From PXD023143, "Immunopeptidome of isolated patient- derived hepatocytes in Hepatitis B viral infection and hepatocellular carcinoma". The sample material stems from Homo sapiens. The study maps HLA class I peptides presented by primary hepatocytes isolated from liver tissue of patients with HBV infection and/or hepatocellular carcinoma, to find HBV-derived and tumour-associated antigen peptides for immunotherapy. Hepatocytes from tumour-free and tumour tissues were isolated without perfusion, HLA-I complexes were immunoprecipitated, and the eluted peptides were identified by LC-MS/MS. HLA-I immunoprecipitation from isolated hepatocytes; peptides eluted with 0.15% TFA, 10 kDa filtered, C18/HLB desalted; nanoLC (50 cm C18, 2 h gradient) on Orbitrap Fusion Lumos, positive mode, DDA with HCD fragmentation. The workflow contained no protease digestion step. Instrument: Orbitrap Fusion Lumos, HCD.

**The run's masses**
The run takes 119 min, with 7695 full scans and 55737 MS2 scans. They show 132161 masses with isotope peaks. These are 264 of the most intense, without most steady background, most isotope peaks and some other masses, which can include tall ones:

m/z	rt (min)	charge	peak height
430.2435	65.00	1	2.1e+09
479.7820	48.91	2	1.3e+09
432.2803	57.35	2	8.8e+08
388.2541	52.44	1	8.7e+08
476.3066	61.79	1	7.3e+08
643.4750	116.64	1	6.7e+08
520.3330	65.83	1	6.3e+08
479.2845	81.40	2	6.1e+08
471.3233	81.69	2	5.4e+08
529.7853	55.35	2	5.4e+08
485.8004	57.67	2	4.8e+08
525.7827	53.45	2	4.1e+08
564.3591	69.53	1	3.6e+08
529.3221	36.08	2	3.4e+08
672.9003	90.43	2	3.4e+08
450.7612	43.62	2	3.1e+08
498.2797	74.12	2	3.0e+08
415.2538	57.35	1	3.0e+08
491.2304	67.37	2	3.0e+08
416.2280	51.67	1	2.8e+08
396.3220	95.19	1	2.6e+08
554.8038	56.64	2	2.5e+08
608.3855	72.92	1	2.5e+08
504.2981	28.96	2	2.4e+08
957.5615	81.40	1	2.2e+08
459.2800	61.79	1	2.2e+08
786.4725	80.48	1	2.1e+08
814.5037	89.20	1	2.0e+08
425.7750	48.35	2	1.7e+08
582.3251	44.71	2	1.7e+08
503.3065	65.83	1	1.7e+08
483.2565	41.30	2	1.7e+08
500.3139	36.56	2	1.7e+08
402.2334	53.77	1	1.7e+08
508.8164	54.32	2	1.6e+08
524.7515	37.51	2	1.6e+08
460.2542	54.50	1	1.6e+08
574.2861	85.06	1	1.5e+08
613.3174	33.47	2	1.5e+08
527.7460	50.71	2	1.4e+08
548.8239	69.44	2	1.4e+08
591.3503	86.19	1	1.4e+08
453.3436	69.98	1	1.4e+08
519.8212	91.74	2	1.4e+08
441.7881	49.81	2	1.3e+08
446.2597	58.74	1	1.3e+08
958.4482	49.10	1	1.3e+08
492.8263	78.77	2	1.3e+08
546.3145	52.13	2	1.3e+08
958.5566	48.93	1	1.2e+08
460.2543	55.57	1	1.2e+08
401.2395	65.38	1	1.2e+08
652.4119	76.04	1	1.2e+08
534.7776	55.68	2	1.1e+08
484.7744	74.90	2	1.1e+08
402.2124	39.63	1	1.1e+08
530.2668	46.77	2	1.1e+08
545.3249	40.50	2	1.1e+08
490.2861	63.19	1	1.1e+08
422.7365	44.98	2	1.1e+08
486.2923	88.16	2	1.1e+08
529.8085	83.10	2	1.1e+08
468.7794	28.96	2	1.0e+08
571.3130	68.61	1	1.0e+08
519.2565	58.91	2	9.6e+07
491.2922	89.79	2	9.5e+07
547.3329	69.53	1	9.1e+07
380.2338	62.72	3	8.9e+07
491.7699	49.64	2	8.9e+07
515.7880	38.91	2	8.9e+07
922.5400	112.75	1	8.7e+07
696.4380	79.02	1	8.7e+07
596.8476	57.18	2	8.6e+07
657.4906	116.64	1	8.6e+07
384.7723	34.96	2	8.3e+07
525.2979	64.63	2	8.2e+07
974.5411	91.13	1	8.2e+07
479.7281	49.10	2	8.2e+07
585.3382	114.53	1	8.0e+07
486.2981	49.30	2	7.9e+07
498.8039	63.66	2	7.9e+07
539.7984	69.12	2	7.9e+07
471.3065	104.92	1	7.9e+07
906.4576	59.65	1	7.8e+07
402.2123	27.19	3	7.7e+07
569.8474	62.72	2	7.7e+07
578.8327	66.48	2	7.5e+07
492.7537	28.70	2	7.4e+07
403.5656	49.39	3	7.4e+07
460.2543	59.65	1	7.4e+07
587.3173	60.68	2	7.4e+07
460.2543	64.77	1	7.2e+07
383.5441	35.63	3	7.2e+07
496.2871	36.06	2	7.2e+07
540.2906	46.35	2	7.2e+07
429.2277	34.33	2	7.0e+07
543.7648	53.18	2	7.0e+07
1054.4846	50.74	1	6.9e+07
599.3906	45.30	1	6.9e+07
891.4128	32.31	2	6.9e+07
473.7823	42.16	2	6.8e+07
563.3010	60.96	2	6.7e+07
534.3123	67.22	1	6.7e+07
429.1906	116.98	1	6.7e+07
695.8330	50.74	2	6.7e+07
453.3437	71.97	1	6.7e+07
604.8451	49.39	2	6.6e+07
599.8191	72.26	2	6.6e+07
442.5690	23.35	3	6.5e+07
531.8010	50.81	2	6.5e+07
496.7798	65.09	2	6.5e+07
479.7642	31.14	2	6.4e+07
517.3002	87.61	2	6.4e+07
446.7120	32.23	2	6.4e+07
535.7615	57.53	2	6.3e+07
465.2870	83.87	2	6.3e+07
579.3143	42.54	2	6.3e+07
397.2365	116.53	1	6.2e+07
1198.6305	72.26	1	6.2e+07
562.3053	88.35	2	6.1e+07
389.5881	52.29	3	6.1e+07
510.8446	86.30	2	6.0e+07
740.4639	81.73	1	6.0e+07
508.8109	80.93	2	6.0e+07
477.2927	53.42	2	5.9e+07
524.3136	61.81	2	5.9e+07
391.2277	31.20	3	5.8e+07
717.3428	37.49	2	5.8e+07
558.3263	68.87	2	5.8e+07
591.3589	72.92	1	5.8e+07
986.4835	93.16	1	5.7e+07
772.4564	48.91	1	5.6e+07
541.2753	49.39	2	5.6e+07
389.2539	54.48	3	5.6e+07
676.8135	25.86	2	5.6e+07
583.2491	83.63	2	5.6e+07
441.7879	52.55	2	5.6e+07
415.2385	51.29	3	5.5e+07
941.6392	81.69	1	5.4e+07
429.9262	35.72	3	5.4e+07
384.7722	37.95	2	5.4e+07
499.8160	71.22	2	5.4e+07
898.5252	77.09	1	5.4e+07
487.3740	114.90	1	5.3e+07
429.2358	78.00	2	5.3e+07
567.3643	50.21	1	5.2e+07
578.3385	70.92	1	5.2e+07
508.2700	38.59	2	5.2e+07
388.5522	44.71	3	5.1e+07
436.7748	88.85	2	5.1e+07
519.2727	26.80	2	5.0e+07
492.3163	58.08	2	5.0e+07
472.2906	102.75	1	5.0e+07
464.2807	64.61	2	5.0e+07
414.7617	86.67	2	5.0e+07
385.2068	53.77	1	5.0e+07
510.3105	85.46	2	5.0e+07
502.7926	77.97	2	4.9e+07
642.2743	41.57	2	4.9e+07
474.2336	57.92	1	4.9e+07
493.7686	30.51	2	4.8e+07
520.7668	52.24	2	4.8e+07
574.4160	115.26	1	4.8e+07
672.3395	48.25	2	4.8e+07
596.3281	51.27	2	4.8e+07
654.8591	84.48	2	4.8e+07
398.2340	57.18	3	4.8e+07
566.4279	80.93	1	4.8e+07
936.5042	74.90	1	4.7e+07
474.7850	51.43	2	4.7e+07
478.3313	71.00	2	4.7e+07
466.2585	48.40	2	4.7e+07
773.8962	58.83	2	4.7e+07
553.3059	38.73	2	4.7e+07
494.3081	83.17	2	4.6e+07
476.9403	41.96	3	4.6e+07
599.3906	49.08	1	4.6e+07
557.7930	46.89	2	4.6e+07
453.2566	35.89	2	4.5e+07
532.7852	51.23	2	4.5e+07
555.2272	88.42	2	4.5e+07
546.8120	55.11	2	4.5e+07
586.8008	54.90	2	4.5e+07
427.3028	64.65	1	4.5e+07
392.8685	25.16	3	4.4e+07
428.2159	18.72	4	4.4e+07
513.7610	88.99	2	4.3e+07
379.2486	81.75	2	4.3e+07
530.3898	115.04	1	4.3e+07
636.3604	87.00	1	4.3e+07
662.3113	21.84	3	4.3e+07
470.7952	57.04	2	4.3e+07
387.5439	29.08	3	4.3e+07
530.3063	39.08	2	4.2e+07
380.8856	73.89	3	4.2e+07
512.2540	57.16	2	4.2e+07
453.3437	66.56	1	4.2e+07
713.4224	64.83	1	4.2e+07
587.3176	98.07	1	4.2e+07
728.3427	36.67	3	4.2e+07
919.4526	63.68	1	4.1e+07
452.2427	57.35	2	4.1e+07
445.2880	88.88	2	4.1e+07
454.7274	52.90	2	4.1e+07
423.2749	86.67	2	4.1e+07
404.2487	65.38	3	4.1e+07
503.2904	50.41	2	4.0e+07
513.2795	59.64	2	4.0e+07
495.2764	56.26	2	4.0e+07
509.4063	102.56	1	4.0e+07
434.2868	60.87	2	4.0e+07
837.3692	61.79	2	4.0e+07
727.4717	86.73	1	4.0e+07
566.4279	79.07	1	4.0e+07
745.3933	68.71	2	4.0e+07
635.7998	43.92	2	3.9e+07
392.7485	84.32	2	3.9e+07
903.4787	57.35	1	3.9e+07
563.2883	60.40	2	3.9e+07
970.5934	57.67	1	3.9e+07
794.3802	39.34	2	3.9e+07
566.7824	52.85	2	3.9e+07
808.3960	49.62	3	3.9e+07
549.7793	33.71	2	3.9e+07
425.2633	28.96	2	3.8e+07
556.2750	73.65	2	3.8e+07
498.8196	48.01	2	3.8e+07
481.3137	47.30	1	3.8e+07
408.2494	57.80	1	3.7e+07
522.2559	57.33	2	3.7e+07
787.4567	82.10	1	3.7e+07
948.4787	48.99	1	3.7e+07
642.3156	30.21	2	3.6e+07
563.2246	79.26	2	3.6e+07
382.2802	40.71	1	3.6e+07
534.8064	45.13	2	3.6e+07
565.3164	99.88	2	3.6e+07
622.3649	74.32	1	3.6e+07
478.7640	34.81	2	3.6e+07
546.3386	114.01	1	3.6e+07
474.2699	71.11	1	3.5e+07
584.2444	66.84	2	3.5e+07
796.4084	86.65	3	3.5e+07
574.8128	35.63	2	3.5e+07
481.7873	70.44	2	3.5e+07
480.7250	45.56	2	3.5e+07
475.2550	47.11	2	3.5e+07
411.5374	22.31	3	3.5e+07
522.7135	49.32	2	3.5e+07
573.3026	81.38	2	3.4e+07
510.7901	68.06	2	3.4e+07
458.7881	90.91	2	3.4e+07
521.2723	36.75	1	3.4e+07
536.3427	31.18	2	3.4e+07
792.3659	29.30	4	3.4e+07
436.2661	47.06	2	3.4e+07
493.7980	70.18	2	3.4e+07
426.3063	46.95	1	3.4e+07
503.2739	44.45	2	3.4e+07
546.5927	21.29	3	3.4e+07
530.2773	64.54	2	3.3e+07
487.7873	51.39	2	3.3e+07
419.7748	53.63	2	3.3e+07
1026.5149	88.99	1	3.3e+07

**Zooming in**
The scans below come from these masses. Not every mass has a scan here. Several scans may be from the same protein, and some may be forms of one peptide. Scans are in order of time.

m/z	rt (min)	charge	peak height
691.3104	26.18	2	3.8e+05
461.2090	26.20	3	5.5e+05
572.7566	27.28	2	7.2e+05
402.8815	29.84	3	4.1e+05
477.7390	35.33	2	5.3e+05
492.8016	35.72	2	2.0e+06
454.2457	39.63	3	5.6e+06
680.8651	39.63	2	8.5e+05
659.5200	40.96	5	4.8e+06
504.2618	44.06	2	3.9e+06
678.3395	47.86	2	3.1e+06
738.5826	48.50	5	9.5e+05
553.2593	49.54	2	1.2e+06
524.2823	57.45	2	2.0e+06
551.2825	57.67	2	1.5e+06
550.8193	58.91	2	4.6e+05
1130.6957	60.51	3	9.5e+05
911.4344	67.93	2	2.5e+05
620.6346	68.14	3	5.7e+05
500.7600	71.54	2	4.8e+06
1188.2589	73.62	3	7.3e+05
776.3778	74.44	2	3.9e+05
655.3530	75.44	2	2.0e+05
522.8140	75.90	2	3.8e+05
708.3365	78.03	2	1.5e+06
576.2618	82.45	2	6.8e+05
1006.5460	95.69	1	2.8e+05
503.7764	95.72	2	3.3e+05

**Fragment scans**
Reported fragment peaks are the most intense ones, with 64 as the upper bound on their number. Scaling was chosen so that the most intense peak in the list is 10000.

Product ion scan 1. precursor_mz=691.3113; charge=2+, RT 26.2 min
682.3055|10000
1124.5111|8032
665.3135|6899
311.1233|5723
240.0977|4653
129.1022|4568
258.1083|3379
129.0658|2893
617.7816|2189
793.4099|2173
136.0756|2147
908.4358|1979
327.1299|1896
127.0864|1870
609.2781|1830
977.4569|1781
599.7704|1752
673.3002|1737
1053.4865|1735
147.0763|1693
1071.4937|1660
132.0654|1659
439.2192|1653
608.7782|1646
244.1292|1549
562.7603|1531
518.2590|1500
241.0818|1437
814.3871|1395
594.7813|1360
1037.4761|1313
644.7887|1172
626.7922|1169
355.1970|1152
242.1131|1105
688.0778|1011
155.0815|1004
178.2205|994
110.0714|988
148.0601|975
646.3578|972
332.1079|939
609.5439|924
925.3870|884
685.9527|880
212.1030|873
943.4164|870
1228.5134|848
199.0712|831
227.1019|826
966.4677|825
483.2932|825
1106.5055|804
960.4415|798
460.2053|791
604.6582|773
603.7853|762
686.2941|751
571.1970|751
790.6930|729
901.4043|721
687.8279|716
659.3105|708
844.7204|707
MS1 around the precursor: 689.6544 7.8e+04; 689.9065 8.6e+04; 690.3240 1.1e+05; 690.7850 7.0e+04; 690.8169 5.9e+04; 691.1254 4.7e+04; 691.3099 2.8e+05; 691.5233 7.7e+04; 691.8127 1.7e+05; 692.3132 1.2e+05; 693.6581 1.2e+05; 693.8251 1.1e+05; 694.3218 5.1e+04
Rank 1: EQSEDKPEKYE
Assignment confidence: almost certain
Alternative assignments: none in contention
Protein: Aquaporin-9 (AQP9, O43315)
Fragment matches:
y1: 148.0601
y2: 311.1233
y3: 439.2192
y5: 665.3135
y6: 793.4099
y7: 908.4358
y8: 1037.4761
y9: 1124.5111
y9 2+: 562.7603
y10 2+: 626.7922
b2: 258.1083
b9: 1071.4937
b10 2+: 617.7816
y9-H2O: 1106.5055
b2-H2O: 240.0977
b2-NH3: 241.0818
b3-H2O: 327.1299
b5-H2O: 571.1970
b8-H2O: 925.3870
b9-H2O: 1053.4865
b10-H2O 2+: 608.7782
precursor-H2O 2+: 682.3055
PE internal: 227.1019
DK internal: 244.1292
SED internal: 332.1079
KPE internal: 355.1970
SEDK internal: 460.2053
KPEK internal: 483.2932
PEKY internal: 518.2590
immonium Y: 136.0756
b10-H2O 2+ M+1: 609.2781

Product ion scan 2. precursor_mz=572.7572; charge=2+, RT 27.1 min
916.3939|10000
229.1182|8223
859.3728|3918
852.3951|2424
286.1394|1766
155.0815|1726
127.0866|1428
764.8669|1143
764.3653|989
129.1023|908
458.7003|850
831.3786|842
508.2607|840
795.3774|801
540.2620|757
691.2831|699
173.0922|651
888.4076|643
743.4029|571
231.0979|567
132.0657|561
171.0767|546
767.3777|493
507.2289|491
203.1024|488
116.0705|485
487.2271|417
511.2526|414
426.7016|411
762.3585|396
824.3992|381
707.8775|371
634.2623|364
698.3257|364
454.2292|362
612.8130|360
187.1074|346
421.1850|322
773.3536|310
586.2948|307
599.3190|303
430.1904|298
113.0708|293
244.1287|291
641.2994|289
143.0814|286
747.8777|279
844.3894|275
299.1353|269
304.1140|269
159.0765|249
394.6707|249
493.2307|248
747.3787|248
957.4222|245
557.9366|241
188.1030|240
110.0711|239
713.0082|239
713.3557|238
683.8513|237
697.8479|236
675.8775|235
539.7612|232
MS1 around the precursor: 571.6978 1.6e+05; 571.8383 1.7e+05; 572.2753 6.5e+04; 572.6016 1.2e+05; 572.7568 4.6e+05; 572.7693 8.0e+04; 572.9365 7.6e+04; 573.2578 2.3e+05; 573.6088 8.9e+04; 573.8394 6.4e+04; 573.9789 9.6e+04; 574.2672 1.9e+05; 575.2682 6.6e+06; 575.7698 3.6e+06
Rank 1: no reliable match

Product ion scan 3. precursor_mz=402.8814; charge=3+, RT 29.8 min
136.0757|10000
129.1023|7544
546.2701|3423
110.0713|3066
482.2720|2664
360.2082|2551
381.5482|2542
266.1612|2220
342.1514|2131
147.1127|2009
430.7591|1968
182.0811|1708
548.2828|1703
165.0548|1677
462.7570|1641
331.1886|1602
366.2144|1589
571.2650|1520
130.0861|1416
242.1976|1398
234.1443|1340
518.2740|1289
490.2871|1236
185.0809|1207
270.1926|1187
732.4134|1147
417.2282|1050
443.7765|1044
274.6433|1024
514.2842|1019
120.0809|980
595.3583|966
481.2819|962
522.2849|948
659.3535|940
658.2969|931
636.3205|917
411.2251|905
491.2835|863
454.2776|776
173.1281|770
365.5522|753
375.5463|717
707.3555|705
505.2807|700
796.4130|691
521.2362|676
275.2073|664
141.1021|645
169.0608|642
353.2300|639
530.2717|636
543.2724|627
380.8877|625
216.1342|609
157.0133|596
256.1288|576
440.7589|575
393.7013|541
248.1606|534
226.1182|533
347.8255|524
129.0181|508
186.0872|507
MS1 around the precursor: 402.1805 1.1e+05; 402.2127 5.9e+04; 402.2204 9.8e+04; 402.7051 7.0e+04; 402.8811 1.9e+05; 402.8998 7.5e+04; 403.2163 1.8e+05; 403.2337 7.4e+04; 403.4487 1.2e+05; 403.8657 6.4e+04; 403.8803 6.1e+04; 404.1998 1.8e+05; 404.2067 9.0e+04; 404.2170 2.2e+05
Rank 1: RIM(+15.99)ELHKTY
Assignment confidence: almost certain
Alternative assignments: none in contention
Protein: Band 4.1-like protein 1 (EPB41L1, Q9H4G0)
Fragment matches:
y1: 182.0811
y3: 411.2251
y4: 548.2828
y4 2+: 274.6433
y5 2+: 331.1886
b2: 270.1926
b3: 417.2282
b4: 546.2701
b5: 659.3535
b6: 796.4130
b7 2+: 462.7570
y4-H2O: 530.2717
b3-CH4SO: 353.2300
b4-CH4SO: 482.2720
b5-CH4SO: 595.3583
b6-CH4SO: 732.4134
a2: 242.1976
a4: 518.2740
precursor-CH4SO 3+: 381.5482
immonium H: 110.0713
immonium Y: 136.0757

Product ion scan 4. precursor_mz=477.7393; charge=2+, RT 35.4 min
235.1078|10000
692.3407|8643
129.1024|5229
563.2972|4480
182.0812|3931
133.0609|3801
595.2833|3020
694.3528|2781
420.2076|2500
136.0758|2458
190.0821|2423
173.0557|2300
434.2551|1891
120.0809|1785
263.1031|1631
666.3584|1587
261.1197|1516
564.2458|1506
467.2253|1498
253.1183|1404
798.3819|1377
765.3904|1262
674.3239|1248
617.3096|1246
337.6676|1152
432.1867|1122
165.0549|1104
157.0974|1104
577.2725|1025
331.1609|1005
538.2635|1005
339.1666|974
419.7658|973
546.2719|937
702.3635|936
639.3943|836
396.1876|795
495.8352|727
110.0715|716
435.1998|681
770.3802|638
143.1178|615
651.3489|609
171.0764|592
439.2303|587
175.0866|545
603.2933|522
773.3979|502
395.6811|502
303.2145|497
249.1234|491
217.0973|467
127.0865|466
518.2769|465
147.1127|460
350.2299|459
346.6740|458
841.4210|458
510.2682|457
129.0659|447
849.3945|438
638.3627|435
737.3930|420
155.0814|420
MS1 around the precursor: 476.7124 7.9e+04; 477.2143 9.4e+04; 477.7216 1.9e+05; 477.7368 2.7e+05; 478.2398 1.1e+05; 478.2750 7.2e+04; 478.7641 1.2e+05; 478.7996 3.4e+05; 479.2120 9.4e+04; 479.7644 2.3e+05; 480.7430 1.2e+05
Rank 1: GVM(+15.99)NKGVAY
Assignment confidence: almost certain
Alternative assignments: none in contention
Protein: Apoptosis-stimulating of p53 protein 1 (PPP1R13B, Q96KQ4)
Fragment matches:
y1: 182.0812
y2: 253.1183
y6: 651.3489
y7: 798.3819
b2: 157.0974
b5: 546.2719
b6: 603.2933
b7: 702.3635
b8: 773.3979
y2-H2O: 235.1078
b7-CH4SO: 638.3627
a2: 129.1024
a5: 518.2769
immonium Y: 136.0758

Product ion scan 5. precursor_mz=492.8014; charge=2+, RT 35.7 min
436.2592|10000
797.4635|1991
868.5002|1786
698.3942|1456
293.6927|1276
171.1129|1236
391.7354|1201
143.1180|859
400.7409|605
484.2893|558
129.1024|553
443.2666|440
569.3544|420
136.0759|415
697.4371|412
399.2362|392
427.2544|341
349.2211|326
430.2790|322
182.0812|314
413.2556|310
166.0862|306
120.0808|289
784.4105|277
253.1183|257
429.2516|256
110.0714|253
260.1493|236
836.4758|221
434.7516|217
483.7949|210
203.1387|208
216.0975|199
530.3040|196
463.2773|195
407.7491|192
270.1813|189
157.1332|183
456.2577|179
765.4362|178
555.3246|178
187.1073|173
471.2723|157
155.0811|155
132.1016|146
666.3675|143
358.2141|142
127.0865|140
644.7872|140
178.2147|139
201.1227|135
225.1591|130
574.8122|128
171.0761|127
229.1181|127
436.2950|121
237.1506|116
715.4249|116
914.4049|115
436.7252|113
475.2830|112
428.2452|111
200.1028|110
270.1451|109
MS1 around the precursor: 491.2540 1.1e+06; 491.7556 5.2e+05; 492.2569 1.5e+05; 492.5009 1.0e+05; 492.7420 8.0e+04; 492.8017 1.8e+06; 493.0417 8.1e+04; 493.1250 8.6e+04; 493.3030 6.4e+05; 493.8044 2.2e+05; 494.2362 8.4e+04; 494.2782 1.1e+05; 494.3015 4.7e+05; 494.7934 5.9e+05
Rank 1: VAVERARAL
Assignment confidence: almost certain
Alternative assignments: none in contention
Protein: Guanine nucleotide exchange factor DBS (MCF2L, O15068)
Fragment matches:
y1: 132.1016
y2: 203.1387
y4: 430.2790
y5 2+: 293.6927
y6: 715.4249
y6 2+: 358.2141
y7 2+: 407.7491
y8 2+: 443.2666
b2: 171.1129
b3: 270.1813
b5: 555.3246
b7 2+: 391.7354
b8 2+: 427.2544
y4-NH3: 413.2556
y5-NH3: 569.3544
y6-NH3: 698.3942
y7-NH3: 797.4635
y7-NH3 2+: 399.2362
y8-NH3: 868.5002
y8-NH3 2+: 434.7516
b7-NH3: 765.4362
b8-NH3: 836.4758
a2: 143.1180
precursor-H2O 2+: 483.7949
precursor-NH3 2+: 484.2893
VE-CO internal: 201.1227
VE internal: 229.1181
AVER internal: 456.2577

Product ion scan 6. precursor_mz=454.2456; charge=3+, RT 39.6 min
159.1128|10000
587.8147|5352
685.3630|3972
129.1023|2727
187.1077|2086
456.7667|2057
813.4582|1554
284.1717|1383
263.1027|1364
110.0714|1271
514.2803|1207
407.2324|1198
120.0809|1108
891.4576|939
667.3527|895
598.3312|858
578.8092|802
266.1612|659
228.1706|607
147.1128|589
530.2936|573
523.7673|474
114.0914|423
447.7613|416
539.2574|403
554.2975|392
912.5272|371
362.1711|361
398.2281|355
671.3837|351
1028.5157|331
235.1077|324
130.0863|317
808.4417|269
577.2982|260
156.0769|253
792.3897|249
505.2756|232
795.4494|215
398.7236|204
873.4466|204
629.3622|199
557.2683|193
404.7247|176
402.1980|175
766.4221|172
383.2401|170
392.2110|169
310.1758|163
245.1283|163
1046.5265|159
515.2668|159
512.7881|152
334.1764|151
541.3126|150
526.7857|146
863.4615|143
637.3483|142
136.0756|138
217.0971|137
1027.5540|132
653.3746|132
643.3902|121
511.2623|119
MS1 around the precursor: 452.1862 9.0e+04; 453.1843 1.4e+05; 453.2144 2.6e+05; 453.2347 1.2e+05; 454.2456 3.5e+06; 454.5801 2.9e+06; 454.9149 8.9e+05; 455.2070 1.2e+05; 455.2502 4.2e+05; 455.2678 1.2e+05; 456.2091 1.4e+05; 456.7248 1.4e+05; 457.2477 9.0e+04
Rank 1: SVFDVKSGSAVHK
Assignment confidence: almost certain
Alternative assignments: none in contention
Protein: U3 small nucleolar RNA-associated protein 4 homolog (UTP4, Q969X6)
Fragment matches:
y1: 147.1128
y2: 284.1717
y3: 383.2401
y5: 541.3126
y6: 598.3312
y7: 685.3630
y8: 813.4582
y8 2+: 407.2324
y9: 912.5272
y9 2+: 456.7667
y10: 1027.5540
y10 2+: 514.2803
y11 2+: 587.8147
y11 3+: 392.2110
y12 2+: 637.3483
b2: 187.1077
b3: 334.1764
y1-H2O: 129.1023
y1-NH3: 130.0863
y2-H2O: 266.1612
y7-H2O: 667.3527
y8-H2O: 795.4494
y8-H2O 2+: 398.2281
y8-NH3 2+: 398.7236
y9-H2O 2+: 447.7613
y10-H2O 2+: 505.2756
y11-H2O 2+: 578.8092
b8-NH3 2+: 402.1980
a2: 159.1128
VK internal: 228.1706
FD-CO internal: 235.1077
FD internal: 263.1027
VFD internal: 362.1711
immonium H: 110.0714
immonium F: 120.0809

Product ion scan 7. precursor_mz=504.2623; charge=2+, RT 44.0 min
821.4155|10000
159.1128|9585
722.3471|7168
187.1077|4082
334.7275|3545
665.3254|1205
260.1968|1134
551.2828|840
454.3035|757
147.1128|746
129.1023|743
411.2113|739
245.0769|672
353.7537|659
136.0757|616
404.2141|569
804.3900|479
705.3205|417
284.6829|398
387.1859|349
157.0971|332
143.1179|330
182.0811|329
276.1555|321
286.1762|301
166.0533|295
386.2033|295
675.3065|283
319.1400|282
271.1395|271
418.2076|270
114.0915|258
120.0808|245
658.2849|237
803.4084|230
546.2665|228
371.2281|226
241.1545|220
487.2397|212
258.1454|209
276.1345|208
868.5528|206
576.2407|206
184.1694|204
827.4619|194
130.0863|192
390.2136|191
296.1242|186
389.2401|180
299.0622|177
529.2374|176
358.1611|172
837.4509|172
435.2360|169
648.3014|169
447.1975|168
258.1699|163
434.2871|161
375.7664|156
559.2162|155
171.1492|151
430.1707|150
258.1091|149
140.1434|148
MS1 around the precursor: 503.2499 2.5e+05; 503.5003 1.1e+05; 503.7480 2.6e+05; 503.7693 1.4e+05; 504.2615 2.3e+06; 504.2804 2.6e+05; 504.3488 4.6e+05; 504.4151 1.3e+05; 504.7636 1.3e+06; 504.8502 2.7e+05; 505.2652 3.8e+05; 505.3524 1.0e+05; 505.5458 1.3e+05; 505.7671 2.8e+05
Rank 1: SVVGNFQEK
Assignment confidence: almost certain
Alternative assignments: none in contention
Protein: Modulator of macroautophagy TMEM150B (TMEM150B, A6NC51)
Fragment matches:
y1: 147.1128
y2: 276.1555
y3: 404.2141
y4: 551.2828
y5: 665.3254
y6: 722.3471
y7: 821.4155
y7 2+: 411.2113
b2: 187.1077
b3: 286.1762
y1-H2O: 129.1023
y1-NH3: 130.0863
y2-H2O: 258.1454
y3-H2O: 386.2033
y3-NH3: 387.1859
y5-NH3: 648.3014
y6-NH3: 705.3205
y7-H2O: 803.4084
y7-NH3: 804.3900
a2: 159.1128
VG internal: 157.0971
QE internal: 258.1091
VGN internal: 271.1395
FQ internal: 276.1345
GNF internal: 319.1400
VGNF internal: 418.2076
GNFQ internal: 447.1975
immonium F: 120.0808

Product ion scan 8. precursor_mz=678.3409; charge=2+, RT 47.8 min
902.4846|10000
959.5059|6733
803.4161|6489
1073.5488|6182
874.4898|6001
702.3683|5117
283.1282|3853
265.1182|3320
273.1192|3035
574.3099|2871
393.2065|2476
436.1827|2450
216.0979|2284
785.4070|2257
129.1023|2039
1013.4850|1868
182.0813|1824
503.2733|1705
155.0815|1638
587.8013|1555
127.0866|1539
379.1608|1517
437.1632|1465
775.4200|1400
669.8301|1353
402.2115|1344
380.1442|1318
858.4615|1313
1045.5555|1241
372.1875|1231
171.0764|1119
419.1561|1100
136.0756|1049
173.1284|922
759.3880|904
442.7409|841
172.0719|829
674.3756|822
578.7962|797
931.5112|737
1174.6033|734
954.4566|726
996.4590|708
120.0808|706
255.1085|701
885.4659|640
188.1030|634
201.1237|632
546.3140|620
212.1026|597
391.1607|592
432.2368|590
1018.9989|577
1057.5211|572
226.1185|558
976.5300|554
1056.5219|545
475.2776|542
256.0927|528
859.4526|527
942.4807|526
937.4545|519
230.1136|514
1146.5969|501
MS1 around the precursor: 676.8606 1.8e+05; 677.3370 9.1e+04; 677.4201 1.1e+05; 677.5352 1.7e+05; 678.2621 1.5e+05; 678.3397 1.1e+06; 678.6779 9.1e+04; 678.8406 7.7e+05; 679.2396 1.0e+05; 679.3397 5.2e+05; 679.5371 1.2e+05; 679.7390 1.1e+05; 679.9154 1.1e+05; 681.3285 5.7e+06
Rank 1: RQFAAQTVGNTY
Assignment confidence: almost certain
Alternative assignments: none in contention
Protein: UBX domain-containing protein 4 (UBXN4, Q92575)
Fragment matches:
y1: 182.0813
y2: 283.1282
b3: 432.2368
b4: 503.2733
b5: 574.3099
b6: 702.3683
b7: 803.4161
b7 2+: 402.2115
b8: 902.4846
b9: 959.5059
b10: 1073.5488
b11: 1174.6033
b11 2+: 587.8013
y2-H2O: 265.1182
y3-H2O: 379.1608
y3-NH3: 380.1442
y4-H2O: 436.1827
y4-NH3: 437.1632
b7-H2O: 785.4070
b7-H2O 2+: 393.2065
b8-NH3: 885.4659
b8-H2O 2+: 442.7409
b9-NH3: 942.4807
b10-NH3: 1056.5219
b11-H2O 2+: 578.7962
a4: 475.2776
a5: 546.3140
a6: 674.3756
a7: 775.4200
a8: 874.4898
a9: 931.5112
a10: 1045.5555
a11: 1146.5969
precursor-NH3 2+: 669.8301
GN internal: 172.0719
TV-CO internal: 173.1284
NT-CO internal: 188.1030
TV internal: 201.1237
QT-H2O internal: 212.1026
NT internal: 216.0979
QT internal: 230.1136
GNT-H2O internal: 255.1085
GNT internal: 273.1192
AAQT internal: 372.1875
immonium F: 120.0808
immonium Y: 136.0756
b10-NH3 M+1: 1057.5211

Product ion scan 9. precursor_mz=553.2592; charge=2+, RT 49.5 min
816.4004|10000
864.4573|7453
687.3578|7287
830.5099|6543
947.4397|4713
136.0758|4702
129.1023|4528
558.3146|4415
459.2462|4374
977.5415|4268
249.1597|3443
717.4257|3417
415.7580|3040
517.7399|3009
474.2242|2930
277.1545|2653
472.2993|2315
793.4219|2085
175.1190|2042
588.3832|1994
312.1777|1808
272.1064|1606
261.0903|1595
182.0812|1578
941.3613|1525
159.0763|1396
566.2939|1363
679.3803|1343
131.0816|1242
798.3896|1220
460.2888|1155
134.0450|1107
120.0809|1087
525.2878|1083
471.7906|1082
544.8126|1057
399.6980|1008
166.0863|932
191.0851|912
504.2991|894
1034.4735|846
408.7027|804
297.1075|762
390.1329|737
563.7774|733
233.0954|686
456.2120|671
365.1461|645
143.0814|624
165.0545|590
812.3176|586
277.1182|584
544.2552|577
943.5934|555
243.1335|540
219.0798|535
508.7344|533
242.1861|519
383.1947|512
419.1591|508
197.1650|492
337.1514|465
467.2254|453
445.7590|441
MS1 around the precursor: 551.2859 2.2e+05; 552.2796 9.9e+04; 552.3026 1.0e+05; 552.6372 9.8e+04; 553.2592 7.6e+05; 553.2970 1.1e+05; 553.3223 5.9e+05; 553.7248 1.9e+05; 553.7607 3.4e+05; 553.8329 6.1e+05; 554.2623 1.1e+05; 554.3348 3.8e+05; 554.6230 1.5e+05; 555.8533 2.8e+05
Rank 1: ASMEEVFHR
Assignment confidence: almost certain
Alternative assignments: none in contention
Protein: Guanine nucleotide exchange factor DBS (MCF2L, O15068)
Fragment matches:
y1: 175.1190
y2: 312.1777
y3: 459.2462
y4: 558.3146
y5: 687.3578
y6: 816.4004
y6 2+: 408.7027
y7: 947.4397
y7 2+: 474.2242
y8: 1034.4735
y8 2+: 517.7399
b2: 159.0763
b4: 419.1591
y6-H2O: 798.3896
y6-H2O 2+: 399.6980
y8-H2O 2+: 508.7344
b3-H2O: 272.1064
a2: 131.0816
precursor-H2O 2+: 544.2552
SM-CO internal: 191.0851
SM internal: 219.0798
ME-CO internal: 233.0954
ME internal: 261.0903
MEE internal: 390.1329
immonium F: 120.0809
Likely interfering peptide: KLANIVERY (2+, m/z 553.32): y1 182.0812, b2 242.1861, y3 467.2254, y4 566.2939, y5 679.3803, y6 793.4219, y7 864.4573, y8 977.5415

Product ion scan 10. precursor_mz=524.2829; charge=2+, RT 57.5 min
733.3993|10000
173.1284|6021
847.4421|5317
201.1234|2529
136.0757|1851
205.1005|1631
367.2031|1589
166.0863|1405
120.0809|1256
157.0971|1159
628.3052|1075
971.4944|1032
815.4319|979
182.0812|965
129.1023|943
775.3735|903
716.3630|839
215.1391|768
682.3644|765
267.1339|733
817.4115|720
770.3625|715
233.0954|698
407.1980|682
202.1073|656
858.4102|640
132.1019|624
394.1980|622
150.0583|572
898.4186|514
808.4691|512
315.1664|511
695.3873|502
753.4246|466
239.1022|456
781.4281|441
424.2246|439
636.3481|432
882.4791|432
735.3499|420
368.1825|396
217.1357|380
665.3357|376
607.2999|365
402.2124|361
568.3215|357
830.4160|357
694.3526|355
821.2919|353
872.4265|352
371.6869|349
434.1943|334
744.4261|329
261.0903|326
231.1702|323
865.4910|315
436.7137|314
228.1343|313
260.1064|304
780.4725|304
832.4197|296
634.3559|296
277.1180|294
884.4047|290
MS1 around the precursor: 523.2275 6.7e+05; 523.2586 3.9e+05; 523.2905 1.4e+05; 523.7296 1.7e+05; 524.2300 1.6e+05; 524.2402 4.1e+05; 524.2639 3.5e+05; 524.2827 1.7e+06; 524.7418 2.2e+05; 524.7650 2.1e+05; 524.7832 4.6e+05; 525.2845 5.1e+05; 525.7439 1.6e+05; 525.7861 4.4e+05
Rank 1: SLNPNRVTF
Assignment confidence: almost certain
Alternative assignments: none in contention
Protein: Antithrombin-III (SERPINC1, P01008)
Fragment matches:
y1: 166.0863
y2: 267.1339
y5: 636.3481
y6: 733.3993
y6 2+: 367.2031
y7: 847.4421
y7 2+: 424.2246
b2: 201.1234
b3: 315.1664
b6: 682.3644
b7: 781.4281
b8: 882.4791
y7-NH3: 830.4160
b6-NH3: 665.3357
a2: 173.1284
LN internal: 228.1343
PNRVT internal: 568.3215
immonium F: 120.0809

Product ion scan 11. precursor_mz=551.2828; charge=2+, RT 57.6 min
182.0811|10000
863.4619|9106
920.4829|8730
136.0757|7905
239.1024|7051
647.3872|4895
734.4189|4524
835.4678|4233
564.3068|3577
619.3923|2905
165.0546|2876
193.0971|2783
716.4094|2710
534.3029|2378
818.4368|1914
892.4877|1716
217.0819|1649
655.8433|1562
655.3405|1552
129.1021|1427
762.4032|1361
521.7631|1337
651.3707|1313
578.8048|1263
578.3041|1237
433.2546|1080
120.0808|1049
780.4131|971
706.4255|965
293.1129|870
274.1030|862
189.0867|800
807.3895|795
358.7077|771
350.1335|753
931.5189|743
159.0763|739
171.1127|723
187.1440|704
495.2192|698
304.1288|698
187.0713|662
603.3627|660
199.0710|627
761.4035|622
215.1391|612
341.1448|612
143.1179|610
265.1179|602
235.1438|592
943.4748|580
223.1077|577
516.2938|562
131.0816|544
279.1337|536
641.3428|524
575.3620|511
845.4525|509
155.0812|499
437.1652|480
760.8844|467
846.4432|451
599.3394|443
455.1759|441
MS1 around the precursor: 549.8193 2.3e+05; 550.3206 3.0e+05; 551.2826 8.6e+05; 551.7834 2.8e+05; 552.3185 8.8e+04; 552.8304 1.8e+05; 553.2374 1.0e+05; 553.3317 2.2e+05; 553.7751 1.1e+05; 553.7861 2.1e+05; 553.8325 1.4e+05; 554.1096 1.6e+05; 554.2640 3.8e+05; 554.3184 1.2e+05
Rank 1: RLYTISEGY
Assignment confidence: almost certain
Alternative assignments: none in contention
Protein: Oncoprotein-induced transcript 3 protein (OIT3, Q8WWZ8)
Fragment matches:
y1: 182.0811
y2: 239.1024
y4: 455.1759
b3: 433.2546
b4: 534.3029
b5: 647.3872
b6: 734.4189
b7: 863.4619
b8: 920.4829
y3-H2O: 350.1335
y4-H2O: 437.1652
b4-H2O: 516.2938
b6-H2O: 716.4094
b6-H2O 2+: 358.7077
b7-H2O: 845.4525
a5: 619.3923
a6: 706.4255
a7: 835.4678
a8: 892.4877
EG-CO internal: 159.0763
EG internal: 187.0713
TI-CO internal: 187.1440
SE-CO internal: 189.0867
SE-H2O internal: 199.0710
TI internal: 215.1391
SE internal: 217.0819
YT internal: 265.1179
SEG internal: 274.1030
immonium Y: 136.0757

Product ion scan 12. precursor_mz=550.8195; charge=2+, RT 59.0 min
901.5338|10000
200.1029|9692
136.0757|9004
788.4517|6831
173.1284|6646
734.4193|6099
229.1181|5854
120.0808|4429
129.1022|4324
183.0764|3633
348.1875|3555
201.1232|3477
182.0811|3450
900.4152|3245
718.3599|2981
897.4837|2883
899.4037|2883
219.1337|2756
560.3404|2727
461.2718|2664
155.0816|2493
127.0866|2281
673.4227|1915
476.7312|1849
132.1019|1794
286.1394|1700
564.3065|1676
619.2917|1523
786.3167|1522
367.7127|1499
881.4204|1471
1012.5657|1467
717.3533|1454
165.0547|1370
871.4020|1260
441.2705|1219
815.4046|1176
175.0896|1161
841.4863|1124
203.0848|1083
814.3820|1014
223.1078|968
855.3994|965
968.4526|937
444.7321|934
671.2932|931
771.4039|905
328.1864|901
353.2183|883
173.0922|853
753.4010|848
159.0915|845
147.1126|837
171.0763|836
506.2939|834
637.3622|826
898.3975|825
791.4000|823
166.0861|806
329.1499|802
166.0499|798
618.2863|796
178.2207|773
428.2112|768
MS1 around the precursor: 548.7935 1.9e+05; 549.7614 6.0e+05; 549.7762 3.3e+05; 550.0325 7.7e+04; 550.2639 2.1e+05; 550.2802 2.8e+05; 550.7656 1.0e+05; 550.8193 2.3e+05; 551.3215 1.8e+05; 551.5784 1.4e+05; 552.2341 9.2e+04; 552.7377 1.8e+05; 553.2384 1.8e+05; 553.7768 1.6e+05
Rank 1: AQIDIVISNK
Assignment confidence: almost certain
Alternative assignments: none in contention
Protein: Trifunctional purine biosynthetic protein adenosine-3 (GART, P22102)
Fragment matches:
y1: 147.1126
y3: 348.1875
y4: 461.2718
y5: 560.3404
y6: 673.4227
y7: 788.4517
y8: 901.5338
b2: 200.1029
b4: 428.2112
y1-H2O: 129.1022
y9-NH3: 1012.5657
y9-H2O 2+: 506.2939
b2-NH3: 183.0764
DIV internal: 328.1864
IDIV internal: 441.2705

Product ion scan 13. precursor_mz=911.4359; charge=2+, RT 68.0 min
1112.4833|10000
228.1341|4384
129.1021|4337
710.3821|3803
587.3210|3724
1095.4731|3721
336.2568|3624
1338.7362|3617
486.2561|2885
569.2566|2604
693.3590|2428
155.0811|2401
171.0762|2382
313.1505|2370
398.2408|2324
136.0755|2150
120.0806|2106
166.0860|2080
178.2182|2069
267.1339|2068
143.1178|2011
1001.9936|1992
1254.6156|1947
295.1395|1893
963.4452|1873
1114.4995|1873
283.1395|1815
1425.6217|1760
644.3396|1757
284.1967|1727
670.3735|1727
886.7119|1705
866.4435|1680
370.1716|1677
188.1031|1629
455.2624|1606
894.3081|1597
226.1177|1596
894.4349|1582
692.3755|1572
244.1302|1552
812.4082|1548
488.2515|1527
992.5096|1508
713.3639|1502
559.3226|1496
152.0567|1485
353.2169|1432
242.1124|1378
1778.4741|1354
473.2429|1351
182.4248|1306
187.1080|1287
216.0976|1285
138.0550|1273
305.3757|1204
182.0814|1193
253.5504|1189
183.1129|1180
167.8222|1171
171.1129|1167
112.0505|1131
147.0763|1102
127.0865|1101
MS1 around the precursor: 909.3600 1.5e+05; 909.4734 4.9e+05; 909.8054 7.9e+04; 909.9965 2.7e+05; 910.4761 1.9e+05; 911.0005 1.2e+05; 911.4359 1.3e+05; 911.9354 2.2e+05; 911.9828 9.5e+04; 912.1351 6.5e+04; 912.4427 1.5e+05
Rank 1: GILNPSQPGQSSSSSQTF
Assignment confidence: highly likely
Alternative assignments: none in contention
Protein: Corneodesmosin (CDSN, Q15517), a common contaminant
Fragment matches:
y1: 166.0860
y2: 267.1339
y5: 569.2566
y11: 1112.4833
b2: 171.1129
b3: 284.1967
b4: 398.2408
b7: 710.3821
b10: 992.5096
b7-H2O: 692.3755
b7-NH3: 693.3590
a2: 143.1178
QPG internal: 283.1395
PSQ-H2O internal: 295.1395
PSQ internal: 313.1505
SQPG internal: 370.1716
immonium F: 120.0806

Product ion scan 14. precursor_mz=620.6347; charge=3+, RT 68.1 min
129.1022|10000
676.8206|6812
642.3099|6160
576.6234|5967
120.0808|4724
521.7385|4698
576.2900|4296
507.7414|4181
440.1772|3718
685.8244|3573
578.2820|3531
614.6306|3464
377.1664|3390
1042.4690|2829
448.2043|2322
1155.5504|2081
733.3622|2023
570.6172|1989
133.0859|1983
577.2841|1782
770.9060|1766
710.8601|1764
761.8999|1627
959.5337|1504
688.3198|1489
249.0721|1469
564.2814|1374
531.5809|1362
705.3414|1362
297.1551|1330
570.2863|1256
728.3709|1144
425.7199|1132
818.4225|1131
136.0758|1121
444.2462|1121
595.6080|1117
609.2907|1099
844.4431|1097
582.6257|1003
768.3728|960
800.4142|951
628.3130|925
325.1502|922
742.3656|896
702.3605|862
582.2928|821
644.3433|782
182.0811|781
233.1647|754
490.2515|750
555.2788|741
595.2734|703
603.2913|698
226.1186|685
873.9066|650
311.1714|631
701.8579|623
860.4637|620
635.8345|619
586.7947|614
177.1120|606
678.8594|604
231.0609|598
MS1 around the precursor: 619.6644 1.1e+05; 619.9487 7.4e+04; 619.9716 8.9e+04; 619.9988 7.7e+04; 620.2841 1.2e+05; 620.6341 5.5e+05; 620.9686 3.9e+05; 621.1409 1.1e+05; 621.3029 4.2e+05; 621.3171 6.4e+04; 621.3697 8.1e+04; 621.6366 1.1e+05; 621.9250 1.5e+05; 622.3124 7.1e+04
Rank 1: KKDFEYCQLQSKVED
Assignment confidence: highly likely
Alternative assignments: none in contention
Protein: Myosin-3 (MYH3, P11055)
Fragment matches:
y4: 490.2515
y5: 577.2841
y6: 705.3414
y7: 818.4225
b2 2+: 129.1022
b8: 1042.4690
b8 2+: 521.7385
b9: 1155.5504
b9 2+: 578.2820
b10 2+: 642.3099
b11 2+: 685.8244
y6-NH3: 688.3198
y7-H2O: 800.4142
b11-H2O 2+: 676.8206
precursor-H2O 3+: 614.6306
SKVE internal: 444.2462
immonium F: 120.0808
immonium Y: 136.0758

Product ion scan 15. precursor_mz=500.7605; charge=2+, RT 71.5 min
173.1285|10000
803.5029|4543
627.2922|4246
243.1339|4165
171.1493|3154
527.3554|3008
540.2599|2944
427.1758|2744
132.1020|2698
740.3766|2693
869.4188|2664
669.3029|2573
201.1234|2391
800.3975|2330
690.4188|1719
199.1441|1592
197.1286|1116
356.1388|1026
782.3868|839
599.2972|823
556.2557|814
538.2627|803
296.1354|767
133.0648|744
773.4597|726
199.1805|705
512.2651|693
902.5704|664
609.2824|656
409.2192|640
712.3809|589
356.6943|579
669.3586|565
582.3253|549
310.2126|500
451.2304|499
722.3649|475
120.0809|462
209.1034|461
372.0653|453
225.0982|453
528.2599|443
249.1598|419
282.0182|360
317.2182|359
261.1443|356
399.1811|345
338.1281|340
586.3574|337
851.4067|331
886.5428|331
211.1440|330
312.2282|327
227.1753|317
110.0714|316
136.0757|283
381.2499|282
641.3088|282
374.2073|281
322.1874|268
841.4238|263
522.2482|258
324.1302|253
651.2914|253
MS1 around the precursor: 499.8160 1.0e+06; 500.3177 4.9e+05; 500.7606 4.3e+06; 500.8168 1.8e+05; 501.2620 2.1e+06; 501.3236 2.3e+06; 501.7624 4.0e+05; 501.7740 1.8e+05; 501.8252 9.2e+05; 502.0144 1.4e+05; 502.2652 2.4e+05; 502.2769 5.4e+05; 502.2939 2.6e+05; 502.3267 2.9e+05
Rank 1: SLMSHAIEL
Assignment confidence: almost certain
Alternative assignments: none in contention
Protein: Phospholipase A-2-activating protein (PLAA, Q9Y263)
Fragment matches:
y1: 132.1020
y2: 261.1443
y5: 582.3253
y6: 669.3586
y7: 800.3975
b2: 201.1234
b5: 556.2557
b6: 627.2922
b7: 740.3766
b8: 869.4188
y2-H2O: 243.1339
y7-H2O: 782.3868
b6-H2O: 609.2824
b7-H2O: 722.3649
b8-H2O: 851.4067
a2: 173.1285
a5: 528.2599
a6: 599.2972
a7: 712.3809
a8: 841.4238
HA internal: 209.1034
SH internal: 225.0982
SHA internal: 296.1354
HAI internal: 322.1874
MSH-H2O internal: 338.1281
MSH internal: 356.1388
SHAI internal: 409.2192
MSHA internal: 427.1758
HAIE internal: 451.2304
immonium H: 110.0714
Likely interfering peptide: VVLYPLVAK (2+, m/z 501.32): b2 199.1441, b3 312.2282, y3 317.2182, y5 527.3554, y6 690.4188, y7 803.5029, y8 902.5704

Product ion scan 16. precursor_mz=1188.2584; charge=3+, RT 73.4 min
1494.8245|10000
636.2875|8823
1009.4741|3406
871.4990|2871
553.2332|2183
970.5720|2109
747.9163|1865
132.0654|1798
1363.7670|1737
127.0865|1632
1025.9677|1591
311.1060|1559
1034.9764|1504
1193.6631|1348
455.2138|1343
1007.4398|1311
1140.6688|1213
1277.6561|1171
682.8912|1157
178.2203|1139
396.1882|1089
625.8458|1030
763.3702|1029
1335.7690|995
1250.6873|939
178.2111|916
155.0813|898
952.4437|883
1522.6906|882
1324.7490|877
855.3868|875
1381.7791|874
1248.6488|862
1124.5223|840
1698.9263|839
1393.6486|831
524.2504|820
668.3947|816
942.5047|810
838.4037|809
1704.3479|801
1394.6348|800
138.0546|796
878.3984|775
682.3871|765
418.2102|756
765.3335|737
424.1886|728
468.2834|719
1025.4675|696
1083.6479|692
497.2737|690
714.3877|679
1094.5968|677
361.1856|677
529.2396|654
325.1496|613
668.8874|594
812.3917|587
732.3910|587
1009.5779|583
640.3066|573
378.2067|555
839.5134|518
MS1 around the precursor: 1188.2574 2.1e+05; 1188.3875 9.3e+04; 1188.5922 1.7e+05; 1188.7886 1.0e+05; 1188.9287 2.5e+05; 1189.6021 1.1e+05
Rank 1: no peptide assigned

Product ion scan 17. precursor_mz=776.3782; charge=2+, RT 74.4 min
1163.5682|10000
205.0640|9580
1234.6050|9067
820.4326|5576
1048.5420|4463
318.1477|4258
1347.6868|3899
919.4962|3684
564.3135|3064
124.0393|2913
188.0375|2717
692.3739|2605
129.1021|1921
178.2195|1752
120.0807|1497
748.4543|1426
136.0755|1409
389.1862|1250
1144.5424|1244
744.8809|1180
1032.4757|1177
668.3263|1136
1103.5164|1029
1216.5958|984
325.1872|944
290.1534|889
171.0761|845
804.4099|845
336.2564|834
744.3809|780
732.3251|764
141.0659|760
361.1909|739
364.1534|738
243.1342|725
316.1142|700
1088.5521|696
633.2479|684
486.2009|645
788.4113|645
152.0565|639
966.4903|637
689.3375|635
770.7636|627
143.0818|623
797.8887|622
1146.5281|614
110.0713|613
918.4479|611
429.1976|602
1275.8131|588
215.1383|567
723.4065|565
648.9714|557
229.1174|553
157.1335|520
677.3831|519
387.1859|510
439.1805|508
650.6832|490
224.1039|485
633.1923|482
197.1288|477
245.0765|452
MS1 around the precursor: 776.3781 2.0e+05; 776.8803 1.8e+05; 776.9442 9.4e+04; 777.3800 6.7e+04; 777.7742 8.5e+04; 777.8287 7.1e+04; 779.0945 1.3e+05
Rank 1: GM(+15.99)IADEVQQRFEL
Assignment confidence: almost certain
Alternative assignments: none in contention
Protein: L-2-hydroxyglutarate dehydrogenase, mitochondrial (L2HGDH, Q9H9P8)
Fragment matches:
y4: 564.3135
y5: 692.3739
y6: 820.4326
y7: 919.4962
y8: 1048.5420
y9: 1163.5682
y10: 1234.6050
y11: 1347.6868
b2: 205.0640
b3: 318.1477
b4: 389.1862
b6: 633.2479
b7: 732.3251
b10: 1144.5424
y2-H2O: 243.1342
y10-H2O: 1216.5958
b2-CH4SO: 141.0659
b4-CH4SO: 325.1872
b5-H2O: 486.2009
b7-CH4SO: 668.3263
a3: 290.1534
a4: 361.1909
precursor-CH4SO 2+: 744.3809
EV internal: 229.1174
DE internal: 245.0765
ADE internal: 316.1142
IADE internal: 429.1976
immonium F: 120.0807
precursor-CH4SO 2+ M+1: 744.8809

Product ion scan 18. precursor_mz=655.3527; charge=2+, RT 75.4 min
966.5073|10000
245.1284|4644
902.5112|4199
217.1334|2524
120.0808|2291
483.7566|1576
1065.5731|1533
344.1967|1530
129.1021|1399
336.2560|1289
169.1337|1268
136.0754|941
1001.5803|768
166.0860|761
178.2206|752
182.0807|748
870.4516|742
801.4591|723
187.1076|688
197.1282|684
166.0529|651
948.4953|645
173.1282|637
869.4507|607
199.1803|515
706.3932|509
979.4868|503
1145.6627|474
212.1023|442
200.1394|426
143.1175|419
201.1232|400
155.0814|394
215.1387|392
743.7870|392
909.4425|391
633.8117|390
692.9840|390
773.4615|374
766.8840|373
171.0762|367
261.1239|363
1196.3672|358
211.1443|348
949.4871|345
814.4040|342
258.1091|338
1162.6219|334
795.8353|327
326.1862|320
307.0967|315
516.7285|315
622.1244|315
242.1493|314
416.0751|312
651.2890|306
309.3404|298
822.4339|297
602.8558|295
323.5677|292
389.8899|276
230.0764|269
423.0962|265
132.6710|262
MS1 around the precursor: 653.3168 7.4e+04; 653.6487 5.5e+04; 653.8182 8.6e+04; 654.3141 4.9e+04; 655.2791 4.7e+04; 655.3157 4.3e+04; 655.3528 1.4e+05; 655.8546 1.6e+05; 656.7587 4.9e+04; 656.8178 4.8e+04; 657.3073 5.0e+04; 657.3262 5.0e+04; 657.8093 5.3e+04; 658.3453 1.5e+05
Rank 1: FPVPYSRALIM(+15.99)
Assignment confidence: almost certain
Alternative assignments: none in contention
Protein: Lysoplasmalogenase TMEM86A (TMEM86A, Q8N2M4)
Fragment matches:
y1: 166.0529
y6: 706.3932
y7: 869.4507
y8: 966.5073
y8 2+: 483.7566
y9: 1065.5731
y10: 1162.6219
b2: 245.1284
b3: 344.1967
y2-CH4SO: 215.1387
y2-H2O: 261.1239
y8-CH4SO: 902.5112
y8-H2O: 948.4953
y8-NH3: 949.4871
y9-CH4SO: 1001.5803
b3-H2O: 326.1862
a2: 217.1334
PV-CO internal: 169.1337
PV internal: 197.1282
immonium F: 120.0808
immonium Y: 136.0754

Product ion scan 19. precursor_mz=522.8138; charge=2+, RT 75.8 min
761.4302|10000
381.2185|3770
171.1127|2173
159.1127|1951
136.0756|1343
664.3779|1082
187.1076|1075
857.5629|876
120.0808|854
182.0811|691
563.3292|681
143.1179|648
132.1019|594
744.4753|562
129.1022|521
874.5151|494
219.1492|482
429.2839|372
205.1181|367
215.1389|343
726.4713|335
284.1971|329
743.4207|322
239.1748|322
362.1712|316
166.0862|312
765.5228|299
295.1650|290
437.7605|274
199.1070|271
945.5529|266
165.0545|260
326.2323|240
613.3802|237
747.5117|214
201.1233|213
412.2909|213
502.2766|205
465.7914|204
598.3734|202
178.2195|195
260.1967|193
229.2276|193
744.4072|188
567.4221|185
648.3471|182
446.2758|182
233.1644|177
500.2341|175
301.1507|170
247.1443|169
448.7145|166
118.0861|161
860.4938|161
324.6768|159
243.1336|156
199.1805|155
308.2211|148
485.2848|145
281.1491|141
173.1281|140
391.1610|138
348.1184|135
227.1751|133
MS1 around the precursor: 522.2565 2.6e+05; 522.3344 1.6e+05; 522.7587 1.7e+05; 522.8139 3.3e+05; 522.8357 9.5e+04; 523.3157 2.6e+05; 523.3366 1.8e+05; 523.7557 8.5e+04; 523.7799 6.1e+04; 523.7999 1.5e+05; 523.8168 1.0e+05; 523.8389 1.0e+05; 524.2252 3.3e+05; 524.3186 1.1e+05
Rank 1: VAIPTFRQL
Assignment confidence: almost certain
Alternative assignments: none in contention
Protein: Collagen alpha-3(VI) chain (COL6A3, P12111)
Fragment matches:
y1: 132.1019
y4: 563.3292
y5: 664.3779
y6: 761.4302
y6 2+: 381.2185
y7: 874.5151
y7 2+: 437.7605
y8: 945.5529
b2: 171.1127
b3: 284.1971
y2-NH3: 243.1336
y6-H2O: 743.4207
y6-NH3: 744.4072
a2: 143.1179
PT internal: 199.1070
PTFR internal: 502.2766
immonium F: 120.0808

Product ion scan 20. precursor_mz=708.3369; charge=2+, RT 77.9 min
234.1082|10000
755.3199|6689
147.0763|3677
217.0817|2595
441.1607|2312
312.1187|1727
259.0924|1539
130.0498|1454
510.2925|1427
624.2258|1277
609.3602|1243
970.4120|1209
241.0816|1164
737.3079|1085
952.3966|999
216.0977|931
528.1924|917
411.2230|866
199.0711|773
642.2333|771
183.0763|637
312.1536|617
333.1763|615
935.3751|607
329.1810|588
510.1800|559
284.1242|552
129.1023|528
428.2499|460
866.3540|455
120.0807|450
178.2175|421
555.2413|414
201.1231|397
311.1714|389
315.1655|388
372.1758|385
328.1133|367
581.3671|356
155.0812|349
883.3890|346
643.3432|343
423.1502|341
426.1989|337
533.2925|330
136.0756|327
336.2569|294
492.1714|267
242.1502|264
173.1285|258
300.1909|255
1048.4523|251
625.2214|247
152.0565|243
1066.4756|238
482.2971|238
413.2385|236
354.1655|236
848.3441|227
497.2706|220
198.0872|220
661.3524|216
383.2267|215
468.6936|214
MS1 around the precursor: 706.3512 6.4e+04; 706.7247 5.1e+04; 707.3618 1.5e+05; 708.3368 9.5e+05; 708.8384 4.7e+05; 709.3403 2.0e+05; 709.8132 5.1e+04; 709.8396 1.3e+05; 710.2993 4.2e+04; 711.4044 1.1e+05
Rank 1: no reliable match

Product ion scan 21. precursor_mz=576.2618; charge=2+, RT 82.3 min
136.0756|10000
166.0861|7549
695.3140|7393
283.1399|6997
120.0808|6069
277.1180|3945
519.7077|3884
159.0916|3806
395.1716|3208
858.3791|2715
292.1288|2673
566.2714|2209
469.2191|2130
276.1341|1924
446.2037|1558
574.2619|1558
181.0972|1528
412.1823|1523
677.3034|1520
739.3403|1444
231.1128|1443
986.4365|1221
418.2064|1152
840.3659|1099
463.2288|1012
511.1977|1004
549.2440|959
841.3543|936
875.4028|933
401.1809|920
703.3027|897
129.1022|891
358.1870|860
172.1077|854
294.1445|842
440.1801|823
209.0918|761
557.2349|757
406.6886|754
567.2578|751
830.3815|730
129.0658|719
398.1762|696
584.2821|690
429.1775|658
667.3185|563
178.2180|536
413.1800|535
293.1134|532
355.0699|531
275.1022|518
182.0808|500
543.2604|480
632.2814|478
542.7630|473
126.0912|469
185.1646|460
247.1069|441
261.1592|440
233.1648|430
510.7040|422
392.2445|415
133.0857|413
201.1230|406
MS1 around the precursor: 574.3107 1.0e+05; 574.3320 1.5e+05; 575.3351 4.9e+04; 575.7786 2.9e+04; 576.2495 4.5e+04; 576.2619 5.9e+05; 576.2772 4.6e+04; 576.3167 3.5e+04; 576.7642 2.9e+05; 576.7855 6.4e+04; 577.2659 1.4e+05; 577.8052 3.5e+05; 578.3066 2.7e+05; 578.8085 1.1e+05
Rank 1: EPWPGQYQF
Assignment confidence: almost certain
Alternative assignments: none in contention
Protein: Beta-galactosidase (GLB1, P16278)
Fragment matches:
y1: 166.0861
y2: 294.1445
y6: 739.3403
b3: 413.1800
b5: 567.2578
b6: 695.3140
b7: 858.3791
b8: 986.4365
y2-H2O: 276.1341
y2-NH3: 277.1180
y3-NH3: 440.1801
b2-H2O: 209.0918
b3-H2O: 395.1716
b5-H2O: 549.2440
b6-H2O: 677.3034
b7-H2O: 840.3659
b7-NH3: 841.3543
a6: 667.3185
a7: 830.3815
PGQ internal: 283.1399
QY internal: 292.1288
PGQY internal: 446.2037
WPGQ internal: 469.2191
PWPGQ internal: 566.2714
PGQYQ internal: 574.2619
immonium F: 120.0808
immonium Y: 136.0756
immonium W: 159.0916

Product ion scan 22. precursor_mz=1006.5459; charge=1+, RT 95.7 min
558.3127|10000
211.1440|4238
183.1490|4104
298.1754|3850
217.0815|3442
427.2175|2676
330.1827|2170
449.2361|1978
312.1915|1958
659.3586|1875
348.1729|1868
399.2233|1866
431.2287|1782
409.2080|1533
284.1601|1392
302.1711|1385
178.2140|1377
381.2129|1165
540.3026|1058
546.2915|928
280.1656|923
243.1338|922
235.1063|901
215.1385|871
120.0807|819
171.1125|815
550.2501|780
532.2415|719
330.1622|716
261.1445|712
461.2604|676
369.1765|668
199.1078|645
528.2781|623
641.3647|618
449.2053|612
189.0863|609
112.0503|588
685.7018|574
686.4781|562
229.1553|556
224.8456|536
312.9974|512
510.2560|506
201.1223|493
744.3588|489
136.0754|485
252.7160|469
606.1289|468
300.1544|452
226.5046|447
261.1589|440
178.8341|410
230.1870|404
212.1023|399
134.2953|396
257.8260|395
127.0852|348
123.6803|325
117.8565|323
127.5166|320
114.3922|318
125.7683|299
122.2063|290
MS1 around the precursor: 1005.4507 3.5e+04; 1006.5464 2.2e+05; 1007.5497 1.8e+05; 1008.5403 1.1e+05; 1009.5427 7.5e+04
Rank 1: FSITPLSEL
Assignment confidence: almost certain
Alternative assignments: none in contention
Protein: Condensin complex subunit 3 (NCAPG, Q9BPX3)
Fragment matches:
y2: 261.1445
y3: 348.1729
y4: 461.2604
y5: 558.3127
y6: 659.3586
b2: 235.1063
b4: 449.2361
b5: 546.2915
y2-H2O: 243.1338
y3-H2O: 330.1622
y5-H2O: 540.3026
b4-H2O: 431.2287
b5-H2O: 528.2781
b6-H2O: 641.3647
PLS-H2O internal: 280.1656
SIT-H2O internal: 284.1601
PLS internal: 298.1754
SIT internal: 302.1711
ITP internal: 312.1915
SITP internal: 399.2233
PLSE internal: 427.2175
immonium F: 120.0807

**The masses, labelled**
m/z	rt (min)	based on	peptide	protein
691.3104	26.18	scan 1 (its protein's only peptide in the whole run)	EQSEDKPEKYE	AQP9 (rests on one peptide)
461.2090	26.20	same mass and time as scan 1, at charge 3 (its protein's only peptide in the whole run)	EQSEDKPEKYE	AQP9 (rests on one peptide)
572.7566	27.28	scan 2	unlabelled	-
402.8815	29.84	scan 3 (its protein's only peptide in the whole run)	RIM(+15.99)ELHKTY	EPB41L1 (rests on one peptide)
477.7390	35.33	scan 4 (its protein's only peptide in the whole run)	GVM(+15.99)NKGVAY	PPP1R13B (rests on one peptide)
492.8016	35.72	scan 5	VAVERARAL	MCF2L
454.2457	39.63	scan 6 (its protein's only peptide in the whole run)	SVFDVKSGSAVHK	UTP4 (rests on one peptide)
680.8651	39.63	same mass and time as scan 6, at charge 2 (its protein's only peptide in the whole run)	SVFDVKSGSAVHK	UTP4 (rests on one peptide)
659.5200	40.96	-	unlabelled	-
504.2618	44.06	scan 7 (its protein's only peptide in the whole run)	SVVGNFQEK	TMEM150B (rests on one peptide)
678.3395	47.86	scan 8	RQFAAQTVGNTY	UBXN4
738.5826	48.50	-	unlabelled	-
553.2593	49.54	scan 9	ASMEEVFHR	MCF2L
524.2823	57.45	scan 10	SLNPNRVTF	SERPINC1
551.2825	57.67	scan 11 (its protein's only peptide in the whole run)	RLYTISEGY	OIT3 (rests on one peptide)
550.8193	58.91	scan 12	AQIDIVISNK	GART
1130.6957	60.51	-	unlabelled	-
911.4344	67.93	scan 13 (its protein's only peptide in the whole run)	GILNPSQPGQSSSSSQTF	CDSN, a contaminant (rests on one peptide)
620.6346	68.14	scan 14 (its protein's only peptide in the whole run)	KKDFEYCQLQSKVED	MYH3 (rests on one peptide)
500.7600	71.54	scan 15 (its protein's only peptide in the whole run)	SLMSHAIEL	PLAA (rests on one peptide)
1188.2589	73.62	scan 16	unlabelled	-
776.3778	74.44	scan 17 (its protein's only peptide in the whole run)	GM(+15.99)IADEVQQRFEL	L2HGDH (rests on one peptide)
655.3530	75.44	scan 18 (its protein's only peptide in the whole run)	FPVPYSRALIM(+15.99)	TMEM86A (rests on one peptide)
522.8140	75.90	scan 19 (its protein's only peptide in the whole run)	VAIPTFRQL	COL6A3 (rests on one peptide)
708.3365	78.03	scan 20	unlabelled	-
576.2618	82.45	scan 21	EPWPGQYQF	GLB1
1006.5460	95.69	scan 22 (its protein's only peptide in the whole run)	FSITPLSEL	NCAPG (rests on one peptide)
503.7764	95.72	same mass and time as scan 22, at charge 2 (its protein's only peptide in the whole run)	FSITPLSEL	NCAPG (rests on one peptide)

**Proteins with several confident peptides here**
- Scans 5 and 9: 2 peptides of Guanine nucleotide exchange factor DBS (MCF2L, O15068). These scans cover residues 403-411 and 541-549 of its 1137 residues.